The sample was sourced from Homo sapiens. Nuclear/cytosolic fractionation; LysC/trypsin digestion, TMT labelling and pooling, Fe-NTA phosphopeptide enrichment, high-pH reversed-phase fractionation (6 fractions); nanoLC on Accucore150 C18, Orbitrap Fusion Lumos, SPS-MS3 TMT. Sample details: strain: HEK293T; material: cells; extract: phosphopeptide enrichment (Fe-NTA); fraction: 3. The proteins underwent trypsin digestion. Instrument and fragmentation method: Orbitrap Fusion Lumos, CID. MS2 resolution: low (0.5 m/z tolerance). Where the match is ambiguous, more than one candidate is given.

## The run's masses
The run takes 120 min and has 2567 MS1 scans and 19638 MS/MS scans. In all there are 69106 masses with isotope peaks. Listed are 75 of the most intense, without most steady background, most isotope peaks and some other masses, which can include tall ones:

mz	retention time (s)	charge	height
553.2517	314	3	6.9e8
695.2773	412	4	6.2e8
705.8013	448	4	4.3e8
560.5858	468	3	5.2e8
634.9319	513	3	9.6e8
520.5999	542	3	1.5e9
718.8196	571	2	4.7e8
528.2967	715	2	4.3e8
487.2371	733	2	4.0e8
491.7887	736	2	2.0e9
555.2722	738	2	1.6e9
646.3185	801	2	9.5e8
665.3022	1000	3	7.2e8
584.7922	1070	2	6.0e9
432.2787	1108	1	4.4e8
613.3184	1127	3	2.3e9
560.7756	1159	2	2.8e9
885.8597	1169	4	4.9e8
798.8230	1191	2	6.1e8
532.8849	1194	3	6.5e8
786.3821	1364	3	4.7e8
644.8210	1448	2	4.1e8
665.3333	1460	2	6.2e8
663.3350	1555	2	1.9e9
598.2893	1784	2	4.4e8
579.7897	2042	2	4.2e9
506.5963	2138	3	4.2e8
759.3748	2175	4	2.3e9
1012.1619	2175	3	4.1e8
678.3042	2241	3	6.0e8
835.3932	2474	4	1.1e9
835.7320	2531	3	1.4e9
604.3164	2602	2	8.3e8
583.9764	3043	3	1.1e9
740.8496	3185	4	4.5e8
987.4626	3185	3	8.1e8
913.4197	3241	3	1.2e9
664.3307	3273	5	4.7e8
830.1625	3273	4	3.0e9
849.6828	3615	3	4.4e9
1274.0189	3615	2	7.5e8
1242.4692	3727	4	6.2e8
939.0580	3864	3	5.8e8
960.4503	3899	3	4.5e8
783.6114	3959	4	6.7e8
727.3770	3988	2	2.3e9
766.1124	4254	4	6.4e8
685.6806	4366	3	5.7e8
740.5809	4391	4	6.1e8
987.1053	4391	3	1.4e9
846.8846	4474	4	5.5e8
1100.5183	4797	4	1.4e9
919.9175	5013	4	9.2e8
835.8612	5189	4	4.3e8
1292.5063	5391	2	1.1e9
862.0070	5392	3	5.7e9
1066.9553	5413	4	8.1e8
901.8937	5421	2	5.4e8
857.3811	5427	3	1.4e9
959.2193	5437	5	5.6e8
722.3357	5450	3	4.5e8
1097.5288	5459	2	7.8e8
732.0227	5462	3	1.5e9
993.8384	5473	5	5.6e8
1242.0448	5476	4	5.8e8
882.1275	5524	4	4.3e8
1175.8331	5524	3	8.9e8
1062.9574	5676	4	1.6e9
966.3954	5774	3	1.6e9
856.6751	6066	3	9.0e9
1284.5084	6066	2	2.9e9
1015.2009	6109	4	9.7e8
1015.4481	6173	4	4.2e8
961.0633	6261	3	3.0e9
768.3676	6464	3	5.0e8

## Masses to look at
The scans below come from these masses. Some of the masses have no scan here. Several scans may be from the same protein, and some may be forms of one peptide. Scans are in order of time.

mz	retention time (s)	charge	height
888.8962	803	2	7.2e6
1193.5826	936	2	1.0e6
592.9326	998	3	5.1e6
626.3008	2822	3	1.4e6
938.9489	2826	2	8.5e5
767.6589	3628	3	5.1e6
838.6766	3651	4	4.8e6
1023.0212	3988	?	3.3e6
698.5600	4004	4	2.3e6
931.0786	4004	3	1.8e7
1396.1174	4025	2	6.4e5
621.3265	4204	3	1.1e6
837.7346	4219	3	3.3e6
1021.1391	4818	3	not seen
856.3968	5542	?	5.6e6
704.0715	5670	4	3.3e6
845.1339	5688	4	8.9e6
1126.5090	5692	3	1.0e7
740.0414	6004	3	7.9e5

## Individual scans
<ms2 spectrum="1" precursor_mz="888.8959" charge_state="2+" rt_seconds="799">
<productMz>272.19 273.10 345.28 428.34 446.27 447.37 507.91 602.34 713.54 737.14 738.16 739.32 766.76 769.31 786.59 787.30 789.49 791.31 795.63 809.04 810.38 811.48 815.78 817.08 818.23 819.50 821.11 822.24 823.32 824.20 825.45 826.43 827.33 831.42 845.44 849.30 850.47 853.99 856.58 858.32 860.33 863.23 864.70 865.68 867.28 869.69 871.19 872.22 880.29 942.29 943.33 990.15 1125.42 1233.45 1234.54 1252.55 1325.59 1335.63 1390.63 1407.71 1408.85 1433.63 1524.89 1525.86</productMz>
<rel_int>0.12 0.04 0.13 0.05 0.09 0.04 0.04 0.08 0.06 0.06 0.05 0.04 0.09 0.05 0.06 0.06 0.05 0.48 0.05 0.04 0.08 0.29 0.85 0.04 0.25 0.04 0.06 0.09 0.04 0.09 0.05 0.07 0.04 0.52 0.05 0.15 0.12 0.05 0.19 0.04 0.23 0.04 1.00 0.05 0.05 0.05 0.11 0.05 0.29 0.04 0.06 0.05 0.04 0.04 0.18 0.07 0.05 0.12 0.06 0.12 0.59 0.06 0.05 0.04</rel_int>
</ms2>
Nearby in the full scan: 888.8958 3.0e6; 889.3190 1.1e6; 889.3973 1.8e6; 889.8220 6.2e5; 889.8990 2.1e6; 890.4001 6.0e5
Peptide: (tmt)-DTPGHGSGWAET(ph)PR (prob. 75%); alternatively (tmt)-DTPGHGS(ph)GWAETPR (prob. 10%)
These differ only in where the modification sits.
Matched peaks (first sequence): [(272.19, "y2"), (1234.54, "y11"), (345.28, "b1"), (446.27, "b2"), (822.24, "y6-NH3"), (942.29, "y9-H3PO4"), (1233.45, "y12-H3PO4"), (428.34, "b2-H2O"), (1407.71, "b12-H3PO4"), (823.32, "y6-NH3 M+1")]

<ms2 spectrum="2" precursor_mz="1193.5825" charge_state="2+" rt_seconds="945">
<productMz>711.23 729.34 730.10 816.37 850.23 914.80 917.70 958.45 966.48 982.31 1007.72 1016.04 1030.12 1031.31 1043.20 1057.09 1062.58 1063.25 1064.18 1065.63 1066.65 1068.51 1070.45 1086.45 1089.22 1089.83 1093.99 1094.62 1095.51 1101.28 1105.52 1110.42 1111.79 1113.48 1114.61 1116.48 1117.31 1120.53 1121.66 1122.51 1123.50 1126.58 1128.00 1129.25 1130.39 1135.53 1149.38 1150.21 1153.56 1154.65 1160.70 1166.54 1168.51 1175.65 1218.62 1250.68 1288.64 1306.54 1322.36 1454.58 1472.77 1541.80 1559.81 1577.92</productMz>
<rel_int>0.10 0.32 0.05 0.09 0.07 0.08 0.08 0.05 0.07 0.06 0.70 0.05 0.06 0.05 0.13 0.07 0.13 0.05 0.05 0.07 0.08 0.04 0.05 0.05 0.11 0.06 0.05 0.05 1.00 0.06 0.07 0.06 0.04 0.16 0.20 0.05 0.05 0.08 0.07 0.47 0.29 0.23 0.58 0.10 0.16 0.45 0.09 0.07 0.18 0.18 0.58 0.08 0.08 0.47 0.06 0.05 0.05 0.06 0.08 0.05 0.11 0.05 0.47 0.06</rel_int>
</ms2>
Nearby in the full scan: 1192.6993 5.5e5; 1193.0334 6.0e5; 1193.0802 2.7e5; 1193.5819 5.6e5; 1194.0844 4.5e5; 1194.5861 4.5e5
Peptide: (tmt)-TEEARPSPAPGPGT(ph)PTGTPTR (prob. 60%); alternatively (tmt)-TEEARPSPAPGPGTPTGT(ph)PTR (prob. 30%)
These differ only in where the modification sits.
Matched peaks (first sequence): [(729.34, "y7"), (1218.62, "y12"), (816.37, "b5"), (1168.51, "b9"), (711.23, "y7-H2O"), (966.48, "y10-H3PO4"), (1120.53, "y12-H3PO4"), (1288.64, "y14-H3PO4"), (1472.77, "y16-H3PO4"), (1559.81, "b14-H3PO4"), (958.45, "b18-H3PO4++")]

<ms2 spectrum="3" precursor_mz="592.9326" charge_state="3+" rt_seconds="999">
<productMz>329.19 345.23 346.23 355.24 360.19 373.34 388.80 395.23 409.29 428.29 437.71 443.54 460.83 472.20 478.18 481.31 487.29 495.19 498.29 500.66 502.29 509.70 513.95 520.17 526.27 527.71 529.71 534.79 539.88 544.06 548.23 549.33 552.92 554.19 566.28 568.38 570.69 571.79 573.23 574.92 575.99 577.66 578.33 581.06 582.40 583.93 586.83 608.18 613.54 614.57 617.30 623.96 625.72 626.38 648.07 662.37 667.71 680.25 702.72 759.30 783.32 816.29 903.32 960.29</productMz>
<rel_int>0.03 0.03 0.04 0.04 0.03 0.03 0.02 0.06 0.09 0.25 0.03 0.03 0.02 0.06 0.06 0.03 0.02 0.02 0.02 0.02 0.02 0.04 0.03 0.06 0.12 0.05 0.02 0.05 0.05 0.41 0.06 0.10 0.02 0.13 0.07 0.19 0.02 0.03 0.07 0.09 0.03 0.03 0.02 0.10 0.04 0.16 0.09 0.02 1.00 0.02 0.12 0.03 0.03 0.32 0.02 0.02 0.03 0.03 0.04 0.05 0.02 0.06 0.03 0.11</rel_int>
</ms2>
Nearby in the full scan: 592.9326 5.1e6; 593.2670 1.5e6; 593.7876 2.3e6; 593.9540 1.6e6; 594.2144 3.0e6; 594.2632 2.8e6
Peptide: (tmt)-DT(ph)PGHGSGWAETPR (prob. 99%)
Matched peaks: [(502.29, "y4"), (573.23, "y5"), (759.30, "y6"), (816.29, "y7"), (903.32, "y8"), (960.29, "y9"), (549.33, "y10++"), (626.38, "y12++"), (345.23, "b1"), (526.27, "b2"), (680.25, "b4"), (617.30, "y12-H2O++"), (428.29, "b2-H3PO4"), (360.19, "b5-H3PO4++"), (388.80, "b6-H3PO4++"), (460.83, "b8-H3PO4++"), (554.19, "b9-H3PO4++"), (586.83, "parent-H2O+++")]

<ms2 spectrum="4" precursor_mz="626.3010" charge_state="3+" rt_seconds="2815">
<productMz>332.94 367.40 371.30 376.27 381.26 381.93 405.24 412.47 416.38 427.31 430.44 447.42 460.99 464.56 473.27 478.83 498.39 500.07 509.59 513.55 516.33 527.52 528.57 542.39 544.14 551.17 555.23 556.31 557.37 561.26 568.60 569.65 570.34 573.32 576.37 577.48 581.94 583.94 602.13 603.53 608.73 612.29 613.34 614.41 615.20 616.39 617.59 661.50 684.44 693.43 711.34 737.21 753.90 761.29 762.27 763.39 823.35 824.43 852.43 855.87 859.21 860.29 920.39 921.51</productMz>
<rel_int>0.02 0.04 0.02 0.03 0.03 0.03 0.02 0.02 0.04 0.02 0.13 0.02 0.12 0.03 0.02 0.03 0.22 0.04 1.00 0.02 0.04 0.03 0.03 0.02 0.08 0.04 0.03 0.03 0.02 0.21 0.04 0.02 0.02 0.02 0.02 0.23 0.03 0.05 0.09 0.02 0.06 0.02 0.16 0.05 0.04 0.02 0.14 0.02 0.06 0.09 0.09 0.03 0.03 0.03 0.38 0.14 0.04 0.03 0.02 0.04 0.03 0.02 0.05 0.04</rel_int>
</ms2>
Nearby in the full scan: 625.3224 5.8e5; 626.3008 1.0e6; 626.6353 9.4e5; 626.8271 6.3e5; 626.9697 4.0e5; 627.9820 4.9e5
Peptide: (tmt)-QS(ph)PAS(ph)PPPLGGGAPVR (prob. 99%)
Matched peaks: [(371.30, "y3"), (556.31, "y6"), (613.34, "y7"), (823.35, "y9"), (920.39, "y10"), (460.99, "y10++"), (509.59, "y11++"), (693.43, "b4"), (711.34, "y15-H3PO4++"), (762.27, "b5-H3PO4"), (430.44, "b6-H3PO4++ or b5++"), (614.41, "y7 M+1"), (763.39, "b5-H3PO4 M+1"), (824.43, "y9 M+1")]

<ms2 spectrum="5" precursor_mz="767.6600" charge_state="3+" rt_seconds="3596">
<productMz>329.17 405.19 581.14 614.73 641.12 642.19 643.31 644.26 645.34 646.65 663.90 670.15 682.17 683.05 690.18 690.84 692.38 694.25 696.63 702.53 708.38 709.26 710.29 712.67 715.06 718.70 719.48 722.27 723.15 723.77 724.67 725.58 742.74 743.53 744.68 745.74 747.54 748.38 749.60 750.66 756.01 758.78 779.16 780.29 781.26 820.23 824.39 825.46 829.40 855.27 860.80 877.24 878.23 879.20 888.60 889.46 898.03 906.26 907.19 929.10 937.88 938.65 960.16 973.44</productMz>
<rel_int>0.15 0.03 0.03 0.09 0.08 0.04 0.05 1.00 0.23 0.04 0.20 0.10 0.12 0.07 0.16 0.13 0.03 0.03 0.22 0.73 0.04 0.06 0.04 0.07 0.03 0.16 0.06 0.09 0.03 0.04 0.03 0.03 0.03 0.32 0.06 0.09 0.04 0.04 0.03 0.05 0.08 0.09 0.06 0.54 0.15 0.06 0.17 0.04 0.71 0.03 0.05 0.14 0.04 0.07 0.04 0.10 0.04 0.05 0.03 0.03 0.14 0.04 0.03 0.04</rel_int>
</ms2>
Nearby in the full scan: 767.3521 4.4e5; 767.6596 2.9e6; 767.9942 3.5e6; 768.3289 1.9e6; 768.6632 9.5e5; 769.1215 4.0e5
Peptide: (tmt)-IWDPT(ph)PSHT(ph)PAGAAT(ph)PGR (prob. 60%); alternatively (tmt)-IWDPT(ph)PS(ph)HTPAGAAT(ph)PGR (prob. 35%)
These differ only in where the modification sits.
Matched peaks (first sequence): [(329.17, "y3"), (581.14, "y5"), (709.26, "y7"), (780.29, "y8"), (877.24, "y9"), (690.18, "y13++"), (829.40, "y15++"), (644.26, "b3"), (682.17, "y8-H3PO4"), (824.39, "b5-H3PO4"), (663.90, "b9-H3PO4++"), (937.88, "b15-H3PO4++"), (645.34, "b3 M+1"), (781.26, "y8 M+1"), (878.23, "y9 M+1")]

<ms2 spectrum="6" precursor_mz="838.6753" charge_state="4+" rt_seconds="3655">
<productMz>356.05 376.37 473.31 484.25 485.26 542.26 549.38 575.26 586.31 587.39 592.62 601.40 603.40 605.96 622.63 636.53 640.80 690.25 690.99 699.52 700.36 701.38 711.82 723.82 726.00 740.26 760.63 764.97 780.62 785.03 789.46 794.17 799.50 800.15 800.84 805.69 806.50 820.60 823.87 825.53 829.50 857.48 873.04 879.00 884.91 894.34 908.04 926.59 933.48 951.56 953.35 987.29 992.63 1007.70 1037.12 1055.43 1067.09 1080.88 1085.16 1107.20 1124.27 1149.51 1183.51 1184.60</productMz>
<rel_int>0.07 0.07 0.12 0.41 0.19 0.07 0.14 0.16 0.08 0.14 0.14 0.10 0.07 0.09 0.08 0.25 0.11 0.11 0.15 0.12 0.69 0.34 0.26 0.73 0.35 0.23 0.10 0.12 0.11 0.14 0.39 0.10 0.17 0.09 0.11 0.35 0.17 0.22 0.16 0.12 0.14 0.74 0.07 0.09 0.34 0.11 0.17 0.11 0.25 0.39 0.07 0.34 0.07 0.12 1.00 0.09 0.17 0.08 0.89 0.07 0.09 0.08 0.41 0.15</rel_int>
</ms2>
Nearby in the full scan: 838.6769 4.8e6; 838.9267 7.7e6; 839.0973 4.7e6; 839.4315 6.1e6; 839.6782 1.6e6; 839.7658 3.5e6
Peptide: (tmt)-AGDNIPEEQPVASTPTTVS(ph)DGENK(tmt)K(tmt) (prob. 45%); alternatively (tmt)-AGDNIPEEQPVASTPTT(ph)VSDGENK(tmt)K(tmt) (prob. 25%); alternatively (tmt)-AGDNIPEEQPVASTPT(ph)TVSDGENK(tmt)K(tmt) (prob. 20%); alternatively (tmt)-AGDNIPEEQPVAST(ph)PTTVSDGENK(tmt)K(tmt) (prob. 5%)
These differ only in where the modification sits.
Matched peaks (first sequence): [(376.37, "y1"), (857.48, "y11++"), (908.04, "y12++"), (605.96, "y12+++"), (951.56, "y13++"), (987.29, "y14++"), (1085.16, "y16++"), (723.82, "y16+++"), (1149.51, "y17++"), (884.91, "y20+++"), (473.31, "b3"), (587.39, "b4"), (700.36, "b5"), (926.59, "b7"), (1055.43, "b8"), (1183.51, "b9"), (726.00, "b12++"), (829.50, "y3-H2O"), (701.38, "b5 M+1"), (1184.60, "b9 M+1")]

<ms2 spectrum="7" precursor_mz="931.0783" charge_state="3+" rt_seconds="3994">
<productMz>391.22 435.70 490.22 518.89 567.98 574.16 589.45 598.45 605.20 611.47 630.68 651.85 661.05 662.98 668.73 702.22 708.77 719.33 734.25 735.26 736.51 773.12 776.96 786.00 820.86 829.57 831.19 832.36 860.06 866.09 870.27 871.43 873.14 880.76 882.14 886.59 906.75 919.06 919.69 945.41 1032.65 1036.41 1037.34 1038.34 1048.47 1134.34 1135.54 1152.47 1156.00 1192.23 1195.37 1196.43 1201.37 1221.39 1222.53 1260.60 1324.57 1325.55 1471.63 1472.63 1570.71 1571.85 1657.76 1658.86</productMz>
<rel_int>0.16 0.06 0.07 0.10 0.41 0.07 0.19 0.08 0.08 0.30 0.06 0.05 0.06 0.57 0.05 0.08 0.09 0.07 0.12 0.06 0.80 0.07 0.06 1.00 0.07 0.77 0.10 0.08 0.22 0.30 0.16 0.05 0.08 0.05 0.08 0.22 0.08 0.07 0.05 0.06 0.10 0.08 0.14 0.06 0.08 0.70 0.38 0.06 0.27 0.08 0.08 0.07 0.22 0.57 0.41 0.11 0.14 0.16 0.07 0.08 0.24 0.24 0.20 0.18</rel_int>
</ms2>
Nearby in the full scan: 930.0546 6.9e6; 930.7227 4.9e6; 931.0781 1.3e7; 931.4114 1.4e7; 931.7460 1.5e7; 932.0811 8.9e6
Peptide: (tmt)-DASAQQDSYEFVSPS(ph)PPADVSER (prob. 99%)
Matched peaks: [(391.22, "y3"), (490.22, "y4"), (605.20, "y5"), (870.27, "y8"), (435.70, "y8++"), (1037.34, "y9"), (1134.34, "y10"), (567.98, "y10++"), (1221.39, "y11"), (611.47, "y11++"), (661.05, "y12++"), (734.25, "y13++"), (574.16, "b4"), (702.22, "b5"), (945.41, "b7"), (1032.65, "b8"), (1324.57, "b10"), (662.98, "b10++"), (1471.63, "b11"), (736.51, "b11++"), (1570.71, "b12"), (786.00, "b12++"), (1657.76, "b13"), (829.57, "b13++"), (1201.37, "b20++"), (518.89, "y10-H3PO4++"), (651.85, "y12-H2O++"), (776.96, "b12-H2O++"), (1192.23, "b20-H2O++"), (871.43, "y8 M+1"), (1038.34, "y9 M+1"), (1222.53, "y11 M+1"), (1472.63, "b11 M+1"), (1571.85, "b12 M+1"), (1658.86, "b13 M+1")]

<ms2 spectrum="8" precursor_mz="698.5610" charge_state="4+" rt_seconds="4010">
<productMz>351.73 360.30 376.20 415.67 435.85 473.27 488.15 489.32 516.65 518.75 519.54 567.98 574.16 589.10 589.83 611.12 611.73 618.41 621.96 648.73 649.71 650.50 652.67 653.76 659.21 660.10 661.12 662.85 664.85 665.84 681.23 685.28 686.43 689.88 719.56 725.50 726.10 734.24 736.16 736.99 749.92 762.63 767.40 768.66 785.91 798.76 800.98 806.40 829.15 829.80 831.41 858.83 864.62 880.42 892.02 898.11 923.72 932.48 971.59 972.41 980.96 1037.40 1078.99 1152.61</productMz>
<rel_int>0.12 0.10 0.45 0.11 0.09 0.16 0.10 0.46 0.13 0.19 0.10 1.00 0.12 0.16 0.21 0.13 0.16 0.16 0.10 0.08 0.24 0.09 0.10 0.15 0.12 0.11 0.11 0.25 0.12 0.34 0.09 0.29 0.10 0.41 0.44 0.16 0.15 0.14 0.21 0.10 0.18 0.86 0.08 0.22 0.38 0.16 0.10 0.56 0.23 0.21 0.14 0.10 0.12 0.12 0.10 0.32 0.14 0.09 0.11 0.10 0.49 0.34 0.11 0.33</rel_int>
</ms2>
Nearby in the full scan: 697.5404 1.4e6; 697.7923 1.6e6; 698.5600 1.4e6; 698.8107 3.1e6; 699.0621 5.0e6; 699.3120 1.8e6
Same neutral mass as scan 7, at another charge and at about the same time. Shared peaks include that scan's b4, b12++, y8++, y9, y10++, y12++ and y13++.
Peptide: (tmt)-DASAQQDSYEFVSPS(ph)PPADVSER (prob. 70%); alternatively (tmt)-DASAQQDSYEFVSPSPPADVS(ph)ER (prob. 25%)
These differ only in where the modification sits.
Matched peaks (first sequence): [(435.85, "y8++"), (1037.40, "y9"), (567.98, "y10++"), (661.12, "y12++"), (734.24, "y13++"), (798.76, "y14++"), (880.42, "y15++"), (574.16, "b4"), (785.91, "b12++"), (473.27, "y4-NH3 or b7++"), (611.73, "y11++ or y12-H3PO4++"), (685.28, "b5-NH3 or y13-H3PO4++")]

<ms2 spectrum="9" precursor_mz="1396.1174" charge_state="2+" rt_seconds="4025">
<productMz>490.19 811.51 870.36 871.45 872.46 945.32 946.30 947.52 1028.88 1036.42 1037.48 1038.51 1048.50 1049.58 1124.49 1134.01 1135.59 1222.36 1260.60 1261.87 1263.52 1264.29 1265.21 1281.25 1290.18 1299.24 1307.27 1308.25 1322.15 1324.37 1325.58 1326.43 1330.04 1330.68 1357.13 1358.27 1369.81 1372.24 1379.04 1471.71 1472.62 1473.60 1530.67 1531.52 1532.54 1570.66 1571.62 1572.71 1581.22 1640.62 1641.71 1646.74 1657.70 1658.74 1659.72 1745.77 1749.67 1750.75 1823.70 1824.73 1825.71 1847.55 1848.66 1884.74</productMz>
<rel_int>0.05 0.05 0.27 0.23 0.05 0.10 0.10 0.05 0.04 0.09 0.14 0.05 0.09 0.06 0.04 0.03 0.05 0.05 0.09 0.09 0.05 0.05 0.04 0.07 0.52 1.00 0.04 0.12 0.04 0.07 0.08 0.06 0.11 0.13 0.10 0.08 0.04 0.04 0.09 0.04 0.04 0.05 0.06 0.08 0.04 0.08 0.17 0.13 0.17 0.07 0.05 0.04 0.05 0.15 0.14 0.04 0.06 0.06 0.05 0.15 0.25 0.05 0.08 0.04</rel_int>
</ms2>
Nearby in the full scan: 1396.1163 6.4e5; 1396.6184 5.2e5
Same neutral mass as scan 7, at another charge. Shared peaks include that scan's b7, b10, b11, b12, b13, y4, y8 and y9.
Peptide: (tmt)-DASAQQDSYEFVSPS(ph)PPADVSER (prob. 90%)
Matched peaks: [(490.19, "y4"), (870.36, "y8"), (1037.48, "y9"), (945.32, "b7"), (1324.37, "b10"), (1471.71, "b11"), (1570.66, "b12"), (1657.70, "b13"), (1036.42, "y10-H3PO4"), (1222.36, "y12-H3PO4"), (1369.81, "y13-H3PO4"), (1640.62, "b13-NH3"), (1823.70, "b15-H3PO4"), (1038.51, "y9 M+1"), (1472.62, "b11 M+1"), (1641.71, "b13-NH3 M+1")]

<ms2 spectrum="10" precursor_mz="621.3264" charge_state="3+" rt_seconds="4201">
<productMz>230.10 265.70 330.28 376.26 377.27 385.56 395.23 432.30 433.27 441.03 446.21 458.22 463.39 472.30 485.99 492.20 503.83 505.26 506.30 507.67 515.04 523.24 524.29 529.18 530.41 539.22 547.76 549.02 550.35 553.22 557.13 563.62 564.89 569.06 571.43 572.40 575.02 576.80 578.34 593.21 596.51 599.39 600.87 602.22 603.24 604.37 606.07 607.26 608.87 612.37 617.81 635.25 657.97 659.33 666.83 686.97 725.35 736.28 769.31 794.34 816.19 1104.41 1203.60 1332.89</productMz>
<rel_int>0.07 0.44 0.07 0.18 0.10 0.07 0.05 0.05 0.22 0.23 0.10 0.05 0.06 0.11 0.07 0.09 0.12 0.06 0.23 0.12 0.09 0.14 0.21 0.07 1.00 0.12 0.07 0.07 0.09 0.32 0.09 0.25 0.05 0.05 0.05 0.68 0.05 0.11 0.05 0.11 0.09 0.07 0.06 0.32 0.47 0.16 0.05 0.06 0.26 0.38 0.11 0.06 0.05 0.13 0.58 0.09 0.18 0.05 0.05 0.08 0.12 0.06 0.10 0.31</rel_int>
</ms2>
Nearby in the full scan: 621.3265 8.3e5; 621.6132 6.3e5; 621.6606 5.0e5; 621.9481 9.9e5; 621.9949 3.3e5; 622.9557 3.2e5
Peptide: (tmt)-LEGPVS(ph)PDVEPGK(tmt) (prob. 99%)
Matched peaks: [(376.26, "y1"), (433.27, "y2"), (530.41, "y3"), (265.70, "y3++"), (659.33, "y4"), (330.28, "y4++"), (485.99, "y7++"), (472.30, "b2"), (529.18, "b3"), (725.35, "b5"), (1104.41, "b8"), (1203.60, "b9"), (602.22, "b9++"), (666.83, "b10++"), (686.97, "y11-H2O++"), (794.34, "b6-H3PO4"), (446.21, "b7-H3PO4++"), (503.83, "b8-H3PO4++"), (593.21, "b9-H2O++"), (617.81, "b10-H3PO4++"), (657.97, "b10-H2O++"), (553.22, "b8++ or b9-H3PO4++")]

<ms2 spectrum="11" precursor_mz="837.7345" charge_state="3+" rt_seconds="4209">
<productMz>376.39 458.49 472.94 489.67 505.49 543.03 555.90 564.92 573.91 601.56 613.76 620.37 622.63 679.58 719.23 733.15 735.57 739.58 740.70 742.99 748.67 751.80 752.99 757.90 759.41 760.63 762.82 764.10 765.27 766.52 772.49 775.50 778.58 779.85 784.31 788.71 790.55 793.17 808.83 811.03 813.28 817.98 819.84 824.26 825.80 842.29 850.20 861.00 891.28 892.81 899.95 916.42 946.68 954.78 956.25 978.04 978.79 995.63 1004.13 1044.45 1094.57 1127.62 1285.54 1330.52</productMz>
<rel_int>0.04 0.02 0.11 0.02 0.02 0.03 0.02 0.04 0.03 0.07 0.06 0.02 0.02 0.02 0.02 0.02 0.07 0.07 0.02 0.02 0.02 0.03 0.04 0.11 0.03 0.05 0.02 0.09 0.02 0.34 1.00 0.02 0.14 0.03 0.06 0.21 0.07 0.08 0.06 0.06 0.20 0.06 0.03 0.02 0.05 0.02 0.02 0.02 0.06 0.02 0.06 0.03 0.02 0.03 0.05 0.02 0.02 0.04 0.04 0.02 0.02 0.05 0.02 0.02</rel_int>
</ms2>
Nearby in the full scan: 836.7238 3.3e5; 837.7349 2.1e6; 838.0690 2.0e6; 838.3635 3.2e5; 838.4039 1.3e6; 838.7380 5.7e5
Peptide: (tmt)-LDRS(ph)FLEDTT(ph)PARDEK(tmt) (prob. 80%); alternatively (tmt)-LDRS(ph)FLEDT(ph)TPARDEK(tmt) (prob. 20%)
These differ only in where the modification sits.
Matched peaks (first sequence): [(376.39, "y1"), (505.49, "y2"), (613.76, "y8++"), (1285.54, "b8"), (946.68, "b13++"), (1004.13, "b14++"), (759.41, "y4-NH3"), (564.92, "y8-H3PO4++"), (735.57, "b10-H3PO4++")]

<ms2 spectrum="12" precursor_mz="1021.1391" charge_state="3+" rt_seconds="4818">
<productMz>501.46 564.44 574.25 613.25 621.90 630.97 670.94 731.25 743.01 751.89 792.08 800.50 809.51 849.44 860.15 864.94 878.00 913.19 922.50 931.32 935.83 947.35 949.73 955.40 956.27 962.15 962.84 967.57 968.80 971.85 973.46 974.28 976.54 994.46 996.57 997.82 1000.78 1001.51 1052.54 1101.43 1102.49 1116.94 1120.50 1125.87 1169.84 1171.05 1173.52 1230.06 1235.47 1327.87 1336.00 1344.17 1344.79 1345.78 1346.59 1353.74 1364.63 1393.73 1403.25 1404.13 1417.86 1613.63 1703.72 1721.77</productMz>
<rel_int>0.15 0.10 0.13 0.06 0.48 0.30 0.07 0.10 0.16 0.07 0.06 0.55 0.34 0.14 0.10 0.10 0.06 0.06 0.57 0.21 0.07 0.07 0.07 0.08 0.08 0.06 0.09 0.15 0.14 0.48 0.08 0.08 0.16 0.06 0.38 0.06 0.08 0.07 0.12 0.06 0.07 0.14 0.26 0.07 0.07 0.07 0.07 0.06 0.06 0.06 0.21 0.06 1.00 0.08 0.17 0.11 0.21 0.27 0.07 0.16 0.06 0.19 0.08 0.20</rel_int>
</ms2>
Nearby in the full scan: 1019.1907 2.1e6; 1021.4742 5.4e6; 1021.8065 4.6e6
Peptide: (tmt)-K(tmt)REEGS(ph)DIEDEDMEELLNDTR (prob. 99%)
Matched peaks: [(1120.50, "y9"), (1235.47, "y10"), (1364.63, "y11"), (1721.77, "y14"), (1001.51, "b4"), (501.46, "b4++"), (613.25, "b6++"), (670.94, "b7++"), (792.08, "b9++"), (849.44, "b10++"), (971.85, "b12++"), (1101.43, "b14++"), (1336.00, "b18++"), (1393.73, "b19++"), (1102.49, "y9-H2O"), (1346.59, "y11-H2O"), (1703.72, "y14-H2O"), (564.44, "b6-H3PO4++"), (621.90, "b7-H3PO4++"), (743.01, "b9-H3PO4++"), (800.50, "b10-H3PO4++"), (864.94, "b11-H3PO4++"), (922.50, "b12-H3PO4++"), (1052.54, "b14-H3PO4++"), (1116.94, "b15-H3PO4++"), (1173.52, "b16-H3PO4++"), (1230.06, "b17-H3PO4++"), (1344.79, "b19-H3PO4++"), (731.25, "y6 or y12-H2O++")]

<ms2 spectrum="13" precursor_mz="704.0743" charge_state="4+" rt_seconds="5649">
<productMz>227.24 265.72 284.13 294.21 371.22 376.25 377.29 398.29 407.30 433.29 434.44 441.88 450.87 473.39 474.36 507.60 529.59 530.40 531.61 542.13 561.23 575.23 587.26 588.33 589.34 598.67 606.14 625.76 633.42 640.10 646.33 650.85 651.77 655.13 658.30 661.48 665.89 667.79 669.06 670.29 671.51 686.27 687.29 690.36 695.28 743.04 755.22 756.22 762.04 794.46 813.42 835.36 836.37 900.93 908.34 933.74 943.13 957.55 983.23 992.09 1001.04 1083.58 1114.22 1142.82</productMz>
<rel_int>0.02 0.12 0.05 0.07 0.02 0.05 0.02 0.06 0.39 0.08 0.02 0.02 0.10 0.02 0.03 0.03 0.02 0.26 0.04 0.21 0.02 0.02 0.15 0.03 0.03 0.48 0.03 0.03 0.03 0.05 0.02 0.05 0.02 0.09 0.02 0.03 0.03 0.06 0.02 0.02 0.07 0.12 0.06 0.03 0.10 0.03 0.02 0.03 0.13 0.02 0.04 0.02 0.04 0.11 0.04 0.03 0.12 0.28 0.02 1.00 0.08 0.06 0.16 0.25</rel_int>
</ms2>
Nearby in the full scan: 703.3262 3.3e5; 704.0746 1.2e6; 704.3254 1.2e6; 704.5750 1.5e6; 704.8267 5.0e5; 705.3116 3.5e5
Peptide: (tmt)-NS(ph)LES(ph)ISS(ph)IDRELSPEGPGK(tmt) (prob. 30%); alternatively (tmt)-NS(ph)LES(ph)IS(ph)SIDRELSPEGPGK(tmt) (prob. 25%); alternatively (tmt)-NS(ph)LESIS(ph)S(ph)IDRELSPEGPGK(tmt) (prob. 25%); alternatively (tmt)-NSLES(ph)IS(ph)S(ph)IDRELSPEGPGK(tmt) (prob. 5%)
These differ only in where the modification sits.
Matched peaks (first sequence): [(376.25, "y1"), (433.29, "y2"), (530.40, "y3"), (265.72, "y3++"), (587.26, "y4"), (813.42, "y6"), (407.30, "y6++"), (450.87, "y7++"), (836.37, "b11++"), (900.93, "b12++"), (957.55, "b13++"), (1001.04, "b14++"), (1114.22, "b16++"), (908.34, "b13-H3PO4++"), (992.09, "b14-H2O++"), (1142.82, "y9 or b17++"), (377.29, "y1 M+1"), (434.44, "y2 M+1"), (588.33, "y4 M+1")]

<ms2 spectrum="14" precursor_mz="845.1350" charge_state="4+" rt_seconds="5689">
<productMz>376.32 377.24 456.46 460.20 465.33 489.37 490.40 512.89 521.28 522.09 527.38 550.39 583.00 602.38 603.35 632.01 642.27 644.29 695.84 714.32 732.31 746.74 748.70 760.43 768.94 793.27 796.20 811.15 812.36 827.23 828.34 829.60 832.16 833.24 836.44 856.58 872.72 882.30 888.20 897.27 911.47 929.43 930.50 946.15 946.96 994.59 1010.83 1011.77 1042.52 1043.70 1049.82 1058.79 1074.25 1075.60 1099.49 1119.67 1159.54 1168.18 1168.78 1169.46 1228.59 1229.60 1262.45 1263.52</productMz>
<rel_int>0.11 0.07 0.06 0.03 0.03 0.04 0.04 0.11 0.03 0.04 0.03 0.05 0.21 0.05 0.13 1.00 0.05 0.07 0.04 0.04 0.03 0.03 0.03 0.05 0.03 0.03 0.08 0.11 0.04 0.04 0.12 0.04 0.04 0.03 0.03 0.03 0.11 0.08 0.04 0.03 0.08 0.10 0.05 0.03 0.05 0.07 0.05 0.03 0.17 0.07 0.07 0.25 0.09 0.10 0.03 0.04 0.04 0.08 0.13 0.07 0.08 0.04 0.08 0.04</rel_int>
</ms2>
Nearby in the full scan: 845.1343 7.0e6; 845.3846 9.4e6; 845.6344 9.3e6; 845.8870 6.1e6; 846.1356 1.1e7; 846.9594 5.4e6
Peptide: (tmt)-LALDGETLGEEEQEDEQPPWAS(ph)PSPTSR (prob. 90%); alternatively (tmt)-LALDGETLGEEEQEDEQPPWASPS(ph)PTSR (prob. 10%)
These differ only in where the modification sits.
Matched peaks (first sequence): [(460.20, "y4"), (644.29, "y6"), (811.15, "y7"), (882.30, "y8"), (1262.45, "y11"), (632.01, "y11++"), (1010.83, "y17++"), (1075.60, "y18++"), (1168.78, "y20++"), (527.38, "b3"), (642.27, "b4"), (828.34, "b6"), (929.43, "b7"), (1042.52, "b8"), (1099.49, "b9"), (1228.59, "b10"), (872.72, "b14++"), (1058.79, "b17++"), (793.27, "y7-H2O"), (768.94, "y14-H3PO4++"), (911.47, "b7-H2O"), (583.00, "y11-H3PO4++ or y10++"), (930.50, "b7 M+1"), (1043.70, "b8 M+1"), (1229.60, "b10 M+1"), (1263.52, "y11 M+1")]

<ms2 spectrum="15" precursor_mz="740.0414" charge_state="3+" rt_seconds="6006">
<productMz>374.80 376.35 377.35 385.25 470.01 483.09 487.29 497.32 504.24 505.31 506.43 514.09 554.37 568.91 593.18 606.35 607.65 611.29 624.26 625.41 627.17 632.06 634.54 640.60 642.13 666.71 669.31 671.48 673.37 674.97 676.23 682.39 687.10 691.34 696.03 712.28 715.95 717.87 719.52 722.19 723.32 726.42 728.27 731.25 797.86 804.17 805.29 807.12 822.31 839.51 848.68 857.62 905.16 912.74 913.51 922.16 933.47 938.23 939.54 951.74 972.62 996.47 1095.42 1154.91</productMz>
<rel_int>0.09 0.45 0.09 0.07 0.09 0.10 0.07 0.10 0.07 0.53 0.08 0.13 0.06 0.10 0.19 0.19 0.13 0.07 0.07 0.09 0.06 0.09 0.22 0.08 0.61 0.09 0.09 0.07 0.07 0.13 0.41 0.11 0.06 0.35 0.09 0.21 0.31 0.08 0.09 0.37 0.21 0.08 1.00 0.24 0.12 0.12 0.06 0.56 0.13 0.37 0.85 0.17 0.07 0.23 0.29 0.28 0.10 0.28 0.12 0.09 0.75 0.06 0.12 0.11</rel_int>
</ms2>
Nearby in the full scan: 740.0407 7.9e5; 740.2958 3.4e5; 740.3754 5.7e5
Peptide: (tmt)-ES(ph)SLLVSELEDTTEK(tmt) (prob. 50%); alternatively (tmt)-ESS(ph)LLVSELEDTTEK(tmt) (prob. 45%)
These differ only in where the modification sits.
Matched peaks (first sequence): [(376.35, "y1"), (505.31, "y2"), (606.35, "y3"), (822.31, "y5"), (726.42, "b4"), (839.51, "b5"), (634.54, "b9++"), (807.12, "b12++"), (857.62, "b13++"), (487.29, "y2-H2O"), (933.47, "y6-H2O"), (504.24, "b7-H2O++"), (568.91, "b8-H2O++"), (625.41, "b9-H2O++"), (797.86, "b12-H2O++"), (848.68, "b13-H2O++"), (377.35, "y1 M+1"), (506.43, "y2 M+1")]

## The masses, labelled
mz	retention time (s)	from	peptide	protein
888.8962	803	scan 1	(tmt)-DTPGHGSGWAET(ph)PR (site uncertain)	SF3B1
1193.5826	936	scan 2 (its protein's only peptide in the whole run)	(tmt)-TEEARPSPAPGPGT(ph)PTGTPTR (site uncertain)	TBC1D10B (rests on one peptide)
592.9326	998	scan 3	(tmt)-DT(ph)PGHGSGWAETPR	SF3B1
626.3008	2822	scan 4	(tmt)-QS(ph)PAS(ph)PPPLGGGAPVR	SCRIB
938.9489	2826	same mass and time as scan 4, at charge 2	(tmt)-QS(ph)PAS(ph)PPPLGGGAPVR	SCRIB
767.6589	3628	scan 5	(tmt)-IWDPT(ph)PSHT(ph)PAGAAT(ph)PGR (site uncertain)	SF3B1
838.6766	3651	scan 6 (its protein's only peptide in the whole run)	(tmt)-AGDNIPEEQPVASTPTTVS(ph)DGENK(tmt)K(tmt) (site uncertain)	TMX2 (rests on one peptide)
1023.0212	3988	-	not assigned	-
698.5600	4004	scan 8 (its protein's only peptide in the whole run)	(tmt)-DASAQQDSYEFVSPS(ph)PPADVSER (site uncertain)	BARD1 (rests on one peptide)
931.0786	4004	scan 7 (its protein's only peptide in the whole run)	(tmt)-DASAQQDSYEFVSPS(ph)PPADVSER	BARD1 (rests on one peptide)
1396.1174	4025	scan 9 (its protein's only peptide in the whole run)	(tmt)-DASAQQDSYEFVSPS(ph)PPADVSER	BARD1 (rests on one peptide)
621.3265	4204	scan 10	(tmt)-LEGPVS(ph)PDVEPGK(tmt)	KMT2D
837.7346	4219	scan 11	(tmt)-LDRS(ph)FLEDTT(ph)PARDEK(tmt) (site uncertain)	RABL6
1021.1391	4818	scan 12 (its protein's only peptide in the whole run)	(tmt)-K(tmt)REEGS(ph)DIEDEDMEELLNDTR	DDX55 (rests on one peptide)
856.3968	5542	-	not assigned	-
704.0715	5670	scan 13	(tmt)-NS(ph)LES(ph)ISS(ph)IDRELSPEGPGK(tmt) (site uncertain)	SCRIB
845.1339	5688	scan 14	(tmt)-LALDGETLGEEEQEDEQPPWAS(ph)PSPTSR (site uncertain)	SCRIB
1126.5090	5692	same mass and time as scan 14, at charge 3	(tmt)-LALDGETLGEEEQEDEQPPWAS(ph)PSPTSR (site uncertain)	SCRIB
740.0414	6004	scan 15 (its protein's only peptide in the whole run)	(tmt)-ES(ph)SLLVSELEDTTEK(tmt) (site uncertain)	KIF14 (rests on one peptide)

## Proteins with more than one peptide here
- Scans 1, 3 and 5: 2 peptides of Splicing factor 3B subunit 1 (SF3B1, O75533). These scans cover residues 253-270 and 302-315 of its 1304 residues.
- Scans 4, 13 and 14: 3 peptides of Protein scribble homolog (SCRIB, Q14160). These scans cover residues 1219-1238 and 1416-1459 of its 1655 residues.